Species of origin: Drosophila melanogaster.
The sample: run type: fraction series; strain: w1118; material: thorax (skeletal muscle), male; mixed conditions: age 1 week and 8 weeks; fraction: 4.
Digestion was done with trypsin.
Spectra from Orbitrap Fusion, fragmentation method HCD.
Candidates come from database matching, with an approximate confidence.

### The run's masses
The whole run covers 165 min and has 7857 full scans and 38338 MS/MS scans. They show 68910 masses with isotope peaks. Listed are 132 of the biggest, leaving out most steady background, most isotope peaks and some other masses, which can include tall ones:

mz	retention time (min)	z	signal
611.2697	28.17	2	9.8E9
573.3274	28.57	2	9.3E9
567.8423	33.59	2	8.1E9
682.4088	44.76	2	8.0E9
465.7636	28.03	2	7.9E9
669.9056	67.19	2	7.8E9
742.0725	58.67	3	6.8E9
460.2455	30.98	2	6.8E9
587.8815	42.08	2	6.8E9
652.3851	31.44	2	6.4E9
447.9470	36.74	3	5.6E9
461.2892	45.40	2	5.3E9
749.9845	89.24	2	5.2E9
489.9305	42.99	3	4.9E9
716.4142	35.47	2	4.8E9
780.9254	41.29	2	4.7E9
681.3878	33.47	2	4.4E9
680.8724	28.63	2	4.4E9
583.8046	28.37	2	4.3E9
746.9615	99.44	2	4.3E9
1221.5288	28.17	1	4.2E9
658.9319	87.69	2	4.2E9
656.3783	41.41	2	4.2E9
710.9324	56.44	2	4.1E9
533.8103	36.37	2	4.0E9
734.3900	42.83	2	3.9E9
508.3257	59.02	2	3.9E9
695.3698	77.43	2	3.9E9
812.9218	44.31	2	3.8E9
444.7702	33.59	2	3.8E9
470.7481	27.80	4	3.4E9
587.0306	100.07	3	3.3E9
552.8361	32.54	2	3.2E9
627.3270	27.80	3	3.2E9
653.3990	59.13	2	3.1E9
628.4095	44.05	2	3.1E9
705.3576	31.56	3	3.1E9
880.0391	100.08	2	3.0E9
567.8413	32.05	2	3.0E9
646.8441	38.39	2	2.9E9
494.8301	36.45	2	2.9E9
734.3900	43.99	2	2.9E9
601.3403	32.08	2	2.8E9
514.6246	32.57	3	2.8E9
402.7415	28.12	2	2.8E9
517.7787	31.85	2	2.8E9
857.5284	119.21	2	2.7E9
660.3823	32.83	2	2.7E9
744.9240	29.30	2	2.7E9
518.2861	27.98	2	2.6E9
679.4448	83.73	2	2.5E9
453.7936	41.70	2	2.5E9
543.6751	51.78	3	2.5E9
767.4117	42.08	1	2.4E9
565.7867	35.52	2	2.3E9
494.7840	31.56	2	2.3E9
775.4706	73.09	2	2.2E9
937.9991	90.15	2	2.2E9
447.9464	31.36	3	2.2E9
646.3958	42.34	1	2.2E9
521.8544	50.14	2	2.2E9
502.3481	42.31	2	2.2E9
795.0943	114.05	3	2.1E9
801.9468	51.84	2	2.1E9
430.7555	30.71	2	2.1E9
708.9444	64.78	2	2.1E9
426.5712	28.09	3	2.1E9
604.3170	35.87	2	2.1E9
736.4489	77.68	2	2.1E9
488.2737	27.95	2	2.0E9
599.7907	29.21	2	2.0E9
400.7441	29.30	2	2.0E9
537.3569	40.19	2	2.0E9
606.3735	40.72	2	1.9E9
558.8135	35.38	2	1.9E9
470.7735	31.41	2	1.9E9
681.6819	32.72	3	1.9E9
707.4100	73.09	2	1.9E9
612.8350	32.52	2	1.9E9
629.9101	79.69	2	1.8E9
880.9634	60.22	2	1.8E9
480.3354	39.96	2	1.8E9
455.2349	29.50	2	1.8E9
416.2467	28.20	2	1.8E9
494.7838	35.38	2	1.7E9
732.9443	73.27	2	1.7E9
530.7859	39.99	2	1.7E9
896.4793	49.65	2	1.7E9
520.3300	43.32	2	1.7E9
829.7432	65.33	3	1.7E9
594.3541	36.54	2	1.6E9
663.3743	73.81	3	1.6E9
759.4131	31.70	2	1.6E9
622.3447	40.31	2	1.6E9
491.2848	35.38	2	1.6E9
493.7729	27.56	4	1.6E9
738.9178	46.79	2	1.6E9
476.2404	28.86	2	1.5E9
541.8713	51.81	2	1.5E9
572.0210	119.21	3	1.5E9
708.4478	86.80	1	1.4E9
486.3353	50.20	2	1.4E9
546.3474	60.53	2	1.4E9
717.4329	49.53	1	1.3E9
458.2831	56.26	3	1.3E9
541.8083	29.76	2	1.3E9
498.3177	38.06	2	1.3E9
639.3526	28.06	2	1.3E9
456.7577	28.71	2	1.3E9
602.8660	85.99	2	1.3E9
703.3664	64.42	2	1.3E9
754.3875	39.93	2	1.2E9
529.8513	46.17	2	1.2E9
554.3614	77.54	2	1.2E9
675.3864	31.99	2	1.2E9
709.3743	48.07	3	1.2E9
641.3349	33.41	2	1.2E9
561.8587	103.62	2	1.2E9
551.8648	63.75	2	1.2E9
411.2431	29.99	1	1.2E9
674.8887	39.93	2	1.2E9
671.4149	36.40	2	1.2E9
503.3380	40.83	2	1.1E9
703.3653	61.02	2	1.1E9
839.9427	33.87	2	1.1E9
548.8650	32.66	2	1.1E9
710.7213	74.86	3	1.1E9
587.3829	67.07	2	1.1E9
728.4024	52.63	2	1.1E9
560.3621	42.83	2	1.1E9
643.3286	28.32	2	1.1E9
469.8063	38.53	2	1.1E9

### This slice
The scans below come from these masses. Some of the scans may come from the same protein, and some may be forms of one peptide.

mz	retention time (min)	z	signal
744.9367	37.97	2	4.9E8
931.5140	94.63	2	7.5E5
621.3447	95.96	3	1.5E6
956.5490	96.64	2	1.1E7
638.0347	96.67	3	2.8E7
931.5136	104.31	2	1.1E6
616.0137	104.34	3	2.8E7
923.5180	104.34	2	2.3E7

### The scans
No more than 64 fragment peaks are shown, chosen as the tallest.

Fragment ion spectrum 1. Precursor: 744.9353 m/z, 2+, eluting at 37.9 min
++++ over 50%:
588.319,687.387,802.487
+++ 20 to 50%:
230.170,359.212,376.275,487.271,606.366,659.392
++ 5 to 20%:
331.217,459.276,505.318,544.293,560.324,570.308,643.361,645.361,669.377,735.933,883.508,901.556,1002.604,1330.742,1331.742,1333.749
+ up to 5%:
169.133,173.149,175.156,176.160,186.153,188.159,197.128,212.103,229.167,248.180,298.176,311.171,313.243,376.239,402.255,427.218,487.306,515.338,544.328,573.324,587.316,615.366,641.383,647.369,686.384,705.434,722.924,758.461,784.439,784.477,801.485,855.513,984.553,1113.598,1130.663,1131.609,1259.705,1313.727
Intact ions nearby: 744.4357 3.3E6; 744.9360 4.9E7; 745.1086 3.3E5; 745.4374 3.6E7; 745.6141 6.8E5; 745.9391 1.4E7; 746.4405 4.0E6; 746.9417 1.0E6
Interpretation: [+229.1629]-EQTVPVTEK[+229.1629] (99%)
Identified fragments: y(1) (376.28); y(2) (505.32); y(3) (606.37); y(4) (705.43); y(5) (802.49); y(6) (901.56); y(7) (1002.60); y(8) (1130.66); b(1) (359.21); b(2) (487.27); b(3) (588.32); b(4) (687.39); b(5) (784.44); b(6) (883.51); b(7) (984.55); b(8) (1113.60); y(2)-H2O (487.31); y(5)-H2O (784.48); b(3)-H2O (570.31); b(4)-H2O (669.38); a(1) (331.22); a(2) (459.28); a(3) (560.32); a(4) (659.39); a(6) (855.51); parent-H2O++ (735.93); int. VP-CO (169.13); int. VP (197.13); int. TVP (298.18); int. PVTE (427.22); intact tag (230.17)

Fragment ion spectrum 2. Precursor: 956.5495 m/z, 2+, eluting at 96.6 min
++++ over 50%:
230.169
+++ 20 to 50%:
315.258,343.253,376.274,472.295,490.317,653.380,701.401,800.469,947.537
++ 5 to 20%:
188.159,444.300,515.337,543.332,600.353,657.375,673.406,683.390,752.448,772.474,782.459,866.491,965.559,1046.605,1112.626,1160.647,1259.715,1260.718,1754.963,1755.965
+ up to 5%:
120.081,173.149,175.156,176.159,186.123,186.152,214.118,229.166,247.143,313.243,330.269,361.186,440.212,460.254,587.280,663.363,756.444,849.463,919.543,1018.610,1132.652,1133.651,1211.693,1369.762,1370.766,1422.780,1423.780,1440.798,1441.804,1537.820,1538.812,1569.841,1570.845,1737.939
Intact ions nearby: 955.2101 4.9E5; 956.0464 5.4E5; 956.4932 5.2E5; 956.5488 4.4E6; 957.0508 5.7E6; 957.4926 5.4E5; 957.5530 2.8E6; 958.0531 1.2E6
Interpretation: [+229.1629]-IEAGTVFVNVYNK[+229.1629] (99%)
Identified fragments: y(1) (376.27); y(2) (490.32); y(3) (653.38); y(4) (752.45); y(5) (866.49); y(6) (965.56); y(7) (1112.63); y(8) (1211.69); y(10) (1369.76); y(11) (1440.80); y(12) (1569.84); b(1) (343.25); b(2) (472.30); b(3) (543.33); b(4) (600.35); b(5) (701.40); b(6) (800.47); b(7) (947.54); b(8) (1046.61); b(9) (1160.65); b(10) (1259.72); b(11) (1422.78); y(5)-NH3 (849.46); y(11)-NH3 (1423.78); b(5)-H2O (683.39); b(6)-H2O (782.46); a(1) (315.26); a(2) (444.30); a(3) (515.34); a(5) (673.41); a(6) (772.47); a(7) (919.54); a(8) (1018.61); a(9) (1132.65); int. VN-CO (186.12); int. VN (214.12); int. VF (247.14); int. FVN (361.19); int. VFVN (460.25); imm F (120.08); intact tag (230.17); a(9) isotope (1133.65); b(10) isotope (1260.72); y(10) isotope (1370.77); y(11) isotope (1441.80); y(12) isotope (1570.85)

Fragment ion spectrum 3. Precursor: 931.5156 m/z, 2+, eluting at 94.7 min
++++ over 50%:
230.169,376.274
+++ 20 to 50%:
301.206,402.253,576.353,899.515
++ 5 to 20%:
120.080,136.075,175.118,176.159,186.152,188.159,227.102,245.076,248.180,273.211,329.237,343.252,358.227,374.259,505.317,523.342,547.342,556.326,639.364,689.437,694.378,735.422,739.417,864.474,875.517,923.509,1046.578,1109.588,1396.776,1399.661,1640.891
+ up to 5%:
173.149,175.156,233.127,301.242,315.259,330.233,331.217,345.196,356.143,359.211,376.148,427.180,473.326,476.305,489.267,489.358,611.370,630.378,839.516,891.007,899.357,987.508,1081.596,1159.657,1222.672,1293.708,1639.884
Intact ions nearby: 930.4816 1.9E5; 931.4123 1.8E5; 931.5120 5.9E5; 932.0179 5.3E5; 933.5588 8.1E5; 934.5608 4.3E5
Interpretation: [+229.1629]-ATPGM[+15.9949]LGNWIAEK[+229.1629] (99%)
Identified fragments: y(1) (376.27); y(2) (505.32); y(3) (576.35); y(4) (689.44); y(5) (875.52); y(7) (1046.58); y(8) (1159.66); b(1) (301.21); b(2) (402.25); b(4) (556.33); b(8) (987.51); y(11)-CH4SO (1396.78); b(5)-CH4SO (639.36); b(8)-CH4SO (923.51); b(9)-CH4SO (1109.59); b(10)-CH4SO (1222.67); b(11)-CH4SO (1293.71); a(1) (273.21); a(2) (374.26); parent-CH4SO++ (899.52); intact tag (230.17)

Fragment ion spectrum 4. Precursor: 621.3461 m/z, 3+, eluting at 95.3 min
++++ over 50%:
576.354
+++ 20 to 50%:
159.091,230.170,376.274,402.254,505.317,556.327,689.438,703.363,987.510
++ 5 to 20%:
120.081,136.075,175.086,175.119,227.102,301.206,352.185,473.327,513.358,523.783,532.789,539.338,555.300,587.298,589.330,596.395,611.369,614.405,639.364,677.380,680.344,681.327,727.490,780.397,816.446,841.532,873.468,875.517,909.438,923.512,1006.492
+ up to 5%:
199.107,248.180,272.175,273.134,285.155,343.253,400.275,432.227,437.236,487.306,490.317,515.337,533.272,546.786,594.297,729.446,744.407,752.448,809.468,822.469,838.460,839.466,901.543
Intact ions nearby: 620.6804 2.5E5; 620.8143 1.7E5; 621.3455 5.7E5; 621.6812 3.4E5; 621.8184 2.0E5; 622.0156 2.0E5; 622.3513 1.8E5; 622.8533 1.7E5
The same neutral mass as scan 3, in a different charge state. The peaks in common include scan 3's b(2), b(4), b(8), y(1), y(2), y(3), y(4) and y(5).
Interpretation: [+229.1629]-ATPGM[+15.9949]LGNWIAEK[+229.1629] (99%)
Identified fragments: y(1) (376.27); y(2) (505.32); y(3) (576.35); y(4) (689.44); y(5) (875.52); b(1) (301.21); b(2) (402.25); b(4) (556.33); b(5) (703.36); b(6) (816.45); b(7) (873.47); b(8) (987.51); y(2)-H2O (487.31); b(5)-CH4SO (639.36); b(6)-CH4SO (752.45); b(7)-CH4SO (809.47); b(8)-CH4SO (923.51); int. TP (199.11); int. LGN (285.16); imm W (159.09); intact tag (230.17)

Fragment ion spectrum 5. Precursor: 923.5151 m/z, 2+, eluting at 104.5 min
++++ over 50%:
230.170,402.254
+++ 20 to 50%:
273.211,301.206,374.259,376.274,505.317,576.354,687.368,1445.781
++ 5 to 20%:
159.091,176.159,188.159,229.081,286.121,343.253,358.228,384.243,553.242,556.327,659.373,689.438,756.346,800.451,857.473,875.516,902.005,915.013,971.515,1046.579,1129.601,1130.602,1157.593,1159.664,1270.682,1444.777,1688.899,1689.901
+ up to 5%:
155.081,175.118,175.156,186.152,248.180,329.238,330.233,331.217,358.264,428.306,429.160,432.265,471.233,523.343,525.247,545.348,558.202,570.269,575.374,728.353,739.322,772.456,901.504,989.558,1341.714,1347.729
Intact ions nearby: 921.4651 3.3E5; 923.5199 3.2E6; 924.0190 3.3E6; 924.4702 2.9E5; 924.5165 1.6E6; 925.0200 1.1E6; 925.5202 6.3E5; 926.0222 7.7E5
Relative to scan 4, the neutral mass is about 16.00 Da lighter. The peaks in common include that scan's b(1), b(2), b(4), y(1), y(2), y(3), y(4) and y(5). Moved by the same mass: that scan's b(5) to 687.37, b(6) to 800.45, b(7) to 857.47, b(8) to 971.52.
Interpretation: [+229.1629]-ATPGMLGNWIAEK[+229.1629] (99%)
Identified fragments: y(1) (376.27); y(2) (505.32); y(3) (576.35); y(4) (689.44); y(5) (875.52); y(6) (989.56); y(7) (1046.58); y(8) (1159.66); y(10) (1347.73); y(11) (1444.78); b(1) (301.21); b(2) (402.25); b(4) (556.33); b(5) (687.37); b(6) (800.45); b(7) (857.47); b(8) (971.52); b(9) (1157.59); b(10) (1270.68); b(11) (1341.71); y(1)-H2O (358.26); b(2)-H2O (384.24); a(1) (273.21); a(2) (374.26); a(5) (659.37); a(6) (772.46); a(9) (1129.60); int. PG (155.08); int. PGM (286.12); int. LGNW (471.23); int. PGMLGN (570.27); imm W (159.09); intact tag (230.17); a(9) isotope (1130.60); y(11) isotope (1445.78)

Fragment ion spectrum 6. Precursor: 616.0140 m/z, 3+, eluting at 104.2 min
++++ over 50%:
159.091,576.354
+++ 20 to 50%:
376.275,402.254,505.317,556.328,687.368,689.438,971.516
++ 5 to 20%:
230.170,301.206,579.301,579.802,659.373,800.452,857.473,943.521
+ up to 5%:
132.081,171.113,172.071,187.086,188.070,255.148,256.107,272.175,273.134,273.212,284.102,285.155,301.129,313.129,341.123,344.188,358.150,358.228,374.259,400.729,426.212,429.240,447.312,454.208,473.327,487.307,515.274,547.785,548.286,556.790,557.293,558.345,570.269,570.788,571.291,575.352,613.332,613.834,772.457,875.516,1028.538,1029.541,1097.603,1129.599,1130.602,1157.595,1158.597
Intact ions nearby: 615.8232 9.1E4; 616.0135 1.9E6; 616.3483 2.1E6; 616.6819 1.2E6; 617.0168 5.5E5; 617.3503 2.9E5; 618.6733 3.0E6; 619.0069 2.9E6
Same neutral mass as scan 5, at another charge and at about the same time. Recurring here: scan 5's b(7), b(8), b(9), y(1), y(2), y(3), y(4) and y(5).
Interpretation: [+229.1629]-ATPGMLGNWIAEK[+229.1629] (99%)
Identified fragments: y(1) (376.28); y(2) (505.32); y(3) (576.35); y(4) (689.44); y(5) (875.52); b(1) (301.21); b(2) (402.25); b(4) (556.33); b(5) (687.37); b(6) (800.45); b(7) (857.47); b(8) (971.52); b(9) (1157.60); y(2)-H2O (487.31); y(3)-H2O (558.35); a(1) (273.21); a(2) (374.26); a(5) (659.37); a(6) (772.46); a(8) (943.52); a(9) (1129.60); int. LG (171.11); int. GN (172.07); int. NW-CO (273.13); int. LGN (285.16); int. NW (301.13); int. GNW (358.15); int. PGMLGN (570.27); imm W (159.09); intact tag (230.17); a(9) isotope (1130.60); b(9) isotope (1158.60)

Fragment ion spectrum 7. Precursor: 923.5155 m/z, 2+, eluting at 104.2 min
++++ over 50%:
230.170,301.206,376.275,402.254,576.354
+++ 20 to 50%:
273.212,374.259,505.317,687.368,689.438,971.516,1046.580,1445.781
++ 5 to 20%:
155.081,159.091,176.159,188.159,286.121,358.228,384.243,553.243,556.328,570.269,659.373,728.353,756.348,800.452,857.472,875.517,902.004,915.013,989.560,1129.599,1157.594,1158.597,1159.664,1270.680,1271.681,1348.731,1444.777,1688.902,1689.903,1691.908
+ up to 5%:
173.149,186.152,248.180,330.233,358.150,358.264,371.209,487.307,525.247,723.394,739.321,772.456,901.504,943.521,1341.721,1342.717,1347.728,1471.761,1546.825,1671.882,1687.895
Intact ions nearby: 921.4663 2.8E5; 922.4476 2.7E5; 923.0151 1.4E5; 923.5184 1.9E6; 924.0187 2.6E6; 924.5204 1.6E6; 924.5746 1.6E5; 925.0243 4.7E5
The same precursor as scan 5 and at about the same time. Recurring here: scan 5's y(3), y(4), y(5), y(6), y(7), y(8), y(10) and y(11).
Interpretation: [+229.1629]-ATPGMLGNWIAEK[+229.1629] (99%)
Identified fragments: y(1) (376.28); y(2) (505.32); y(3) (576.35); y(4) (689.44); y(5) (875.52); y(6) (989.56); y(7) (1046.58); y(8) (1159.66); y(10) (1347.73); y(11) (1444.78); b(1) (301.21); b(2) (402.25); b(4) (556.33); b(5) (687.37); b(6) (800.45); b(7) (857.47); b(8) (971.52); b(9) (1157.59); b(10) (1270.68); b(11) (1341.72); y(1)-H2O (358.26); y(2)-H2O (487.31); b(2)-H2O (384.24); a(1) (273.21); a(2) (374.26); a(5) (659.37); a(6) (772.46); a(8) (943.52); a(9) (1129.60); int. PG (155.08); int. PGM (286.12); int. GNW (358.15); int. WIA (371.21); int. PGMLGN (570.27); imm W (159.09); intact tag (230.17); b(9) isotope (1158.60); b(10) isotope (1271.68); b(11) isotope (1342.72); y(10) isotope (1348.73); y(11) isotope (1445.78)

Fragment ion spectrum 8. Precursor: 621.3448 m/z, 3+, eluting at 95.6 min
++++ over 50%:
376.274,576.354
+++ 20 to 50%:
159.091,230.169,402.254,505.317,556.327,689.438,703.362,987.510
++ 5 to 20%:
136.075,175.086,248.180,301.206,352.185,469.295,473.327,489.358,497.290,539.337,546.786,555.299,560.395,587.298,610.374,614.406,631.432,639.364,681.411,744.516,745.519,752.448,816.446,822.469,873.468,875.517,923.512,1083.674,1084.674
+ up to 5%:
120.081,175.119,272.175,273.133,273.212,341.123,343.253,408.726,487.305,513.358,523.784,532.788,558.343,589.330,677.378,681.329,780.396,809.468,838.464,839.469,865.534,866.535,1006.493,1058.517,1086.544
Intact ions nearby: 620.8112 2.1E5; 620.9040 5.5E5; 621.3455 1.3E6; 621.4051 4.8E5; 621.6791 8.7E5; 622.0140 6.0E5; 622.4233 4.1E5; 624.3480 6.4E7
The same precursor as scan 4 and at about the same time. Shared peaks include that scan's b(6), b(7), b(8), y(1), y(2), y(3), y(4) and y(5).
Interpretation: [+229.1629]-ATPGM[+15.9949]LGNWIAEK[+229.1629] (99%)
Identified fragments: y(1) (376.27); y(2) (505.32); y(3) (576.35); y(4) (689.44); y(5) (875.52); b(1) (301.21); b(2) (402.25); b(4) (556.33); b(5) (703.36); b(6) (816.45); b(7) (873.47); b(8) (987.51); y(2)-H2O (487.31); y(3)-H2O (558.34); b(5)-CH4SO (639.36); b(6)-CH4SO (752.45); b(7)-CH4SO (809.47); b(8)-CH4SO (923.51); a(1) (273.21); imm W (159.09); intact tag (230.17)

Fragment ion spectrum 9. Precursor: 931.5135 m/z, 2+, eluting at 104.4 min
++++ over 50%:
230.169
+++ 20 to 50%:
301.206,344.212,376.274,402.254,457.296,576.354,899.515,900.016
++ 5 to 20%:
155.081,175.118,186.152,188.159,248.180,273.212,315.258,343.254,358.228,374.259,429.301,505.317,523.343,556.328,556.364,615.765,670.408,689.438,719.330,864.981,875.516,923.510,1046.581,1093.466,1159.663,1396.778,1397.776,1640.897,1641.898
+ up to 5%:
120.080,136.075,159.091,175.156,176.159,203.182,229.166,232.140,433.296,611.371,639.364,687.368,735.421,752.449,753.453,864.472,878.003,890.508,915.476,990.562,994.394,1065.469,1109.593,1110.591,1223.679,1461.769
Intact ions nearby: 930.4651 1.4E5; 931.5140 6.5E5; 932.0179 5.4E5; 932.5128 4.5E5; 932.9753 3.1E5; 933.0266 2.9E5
The same neutral mass as scan 8, at another charge, but 9 min later. Recurring here: scan 8's b(1), b(2), b(4), y(1), y(2), y(3), y(4) and y(5).
Interpretation: [+229.1629]-ATPGM[+15.9949]LGNWIAEK[+229.1629] (99%)
Identified fragments: y(1) (376.27); y(2) (505.32); y(3) (576.35); y(4) (689.44); y(5) (875.52); y(7) (1046.58); y(8) (1159.66); b(1) (301.21); b(2) (402.25); b(4) (556.33); y(11)-CH4SO (1396.78); b(5)-CH4SO (639.36); b(6)-CH4SO (752.45); b(8)-CH4SO (923.51); b(9)-CH4SO (1109.59); a(1) (273.21); a(2) (374.26); parent-CH4SO++ (899.52); imm W (159.09); intact tag (230.17); parent-CH4SO++ isotope (900.02); y(11)-CH4SO isotope (1397.78)

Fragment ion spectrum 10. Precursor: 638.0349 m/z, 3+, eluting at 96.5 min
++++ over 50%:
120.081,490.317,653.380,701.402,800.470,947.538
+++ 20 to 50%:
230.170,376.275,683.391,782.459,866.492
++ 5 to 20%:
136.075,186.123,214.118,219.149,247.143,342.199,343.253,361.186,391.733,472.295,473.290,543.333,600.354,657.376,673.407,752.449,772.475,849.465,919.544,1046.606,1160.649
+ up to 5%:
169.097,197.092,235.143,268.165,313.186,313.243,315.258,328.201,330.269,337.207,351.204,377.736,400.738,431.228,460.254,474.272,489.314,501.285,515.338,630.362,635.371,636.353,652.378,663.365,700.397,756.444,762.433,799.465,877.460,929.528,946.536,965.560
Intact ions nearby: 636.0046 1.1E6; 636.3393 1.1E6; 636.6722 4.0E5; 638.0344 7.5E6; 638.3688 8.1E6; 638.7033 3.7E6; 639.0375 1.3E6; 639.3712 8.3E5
Same neutral mass as scan 2, at another charge and at about the same time. Shared peaks include scan 2's b(8), b(9), y(1), y(2), y(3), y(4), y(5) and y(6).
Interpretation: [+229.1629]-IEAGTVFVNVYNK[+229.1629] (99%)
Identified fragments: y(1) (376.28); y(2) (490.32); y(3) (653.38); y(4) (752.45); y(5) (866.49); y(6) (965.56); b(1) (343.25); b(2) (472.30); b(3) (543.33); b(4) (600.35); b(5) (701.40); b(6) (800.47); b(7) (947.54); b(8) (1046.61); b(9) (1160.65); y(2)-NH3 (473.29); y(3)-H2O (635.37); y(3)-NH3 (636.35); y(5)-NH3 (849.47); b(5)-H2O (683.39); b(6)-H2O (782.46); b(7)-H2O (929.53); a(1) (315.26); a(3) (515.34); a(5) (673.41); a(6) (772.48); a(7) (919.54); int. VN-CO (186.12); int. VN (214.12); int. VF-CO (219.15); int. VF (247.14); int. VNV (313.19); int. FVN (361.19); int. VFVN (460.25); imm F (120.08); imm Y (136.08); intact tag (230.17)

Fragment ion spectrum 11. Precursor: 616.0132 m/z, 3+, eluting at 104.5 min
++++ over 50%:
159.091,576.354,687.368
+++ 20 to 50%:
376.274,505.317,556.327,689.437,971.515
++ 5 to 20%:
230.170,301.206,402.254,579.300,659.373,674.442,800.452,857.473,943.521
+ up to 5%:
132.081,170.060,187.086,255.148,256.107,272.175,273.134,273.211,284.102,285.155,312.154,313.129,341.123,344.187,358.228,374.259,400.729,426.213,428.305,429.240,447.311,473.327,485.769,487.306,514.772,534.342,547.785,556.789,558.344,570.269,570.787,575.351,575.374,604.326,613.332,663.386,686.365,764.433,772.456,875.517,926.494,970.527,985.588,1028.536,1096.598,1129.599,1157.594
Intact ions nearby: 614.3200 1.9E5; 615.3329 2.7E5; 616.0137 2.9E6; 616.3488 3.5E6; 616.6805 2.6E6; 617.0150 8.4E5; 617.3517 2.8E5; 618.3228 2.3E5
The same neutral mass as scan 7, in a different charge state and at about the same time. The peaks in common include that scan's b(7), b(8), b(9), y(1), y(2), y(3), y(4) and y(5).
Interpretation: [+229.1629]-ATPGMLGNWIAEK[+229.1629] (99%)
Identified fragments: y(1) (376.27); y(2) (505.32); y(3) (576.35); y(4) (689.44); y(5) (875.52); b(1) (301.21); b(2) (402.25); b(4) (556.33); b(5) (687.37); b(6) (800.45); b(7) (857.47); b(8) (971.52); b(9) (1157.59); y(2)-H2O (487.31); y(3)-H2O (558.34); a(1) (273.21); a(2) (374.26); a(5) (659.37); a(6) (772.46); a(8) (943.52); a(9) (1129.60); int. LGN (285.16); int. PGMLGN (570.27); imm W (159.09); intact tag (230.17)

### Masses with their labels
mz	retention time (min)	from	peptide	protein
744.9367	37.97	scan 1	[+229.1629]-EQTVPVTEK[+229.1629]	Pepck2
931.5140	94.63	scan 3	[+229.1629]-ATPGM[+15.9949]LGNWIAEK[+229.1629]	Pepck2
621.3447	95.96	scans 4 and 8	[+229.1629]-ATPGM[+15.9949]LGNWIAEK[+229.1629]	Pepck2
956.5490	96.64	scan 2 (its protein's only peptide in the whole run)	[+229.1629]-IEAGTVFVNVYNK[+229.1629]	10-formyltetrahydrofolate dehydrogenase (Q6NNU7) (rests on one peptide)
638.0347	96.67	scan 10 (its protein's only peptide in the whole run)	[+229.1629]-IEAGTVFVNVYNK[+229.1629]	10-formyltetrahydrofolate dehydrogenase (Q6NNU7) (rests on one peptide)
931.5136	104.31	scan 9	[+229.1629]-ATPGM[+15.9949]LGNWIAEK[+229.1629]	Pepck2
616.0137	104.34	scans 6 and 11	[+229.1629]-ATPGMLGNWIAEK[+229.1629]	Pepck2
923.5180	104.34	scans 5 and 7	[+229.1629]-ATPGMLGNWIAEK[+229.1629]	Pepck2

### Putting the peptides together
- Scans 1, 3, 4, 5, 6, 7, 8, 9 and 11: 2 peptides of Phosphoenolpyruvate carboxykinase [GTP] (Pepck2, Q7JXB5). These scans cover residues 116-137 of its 638 residues.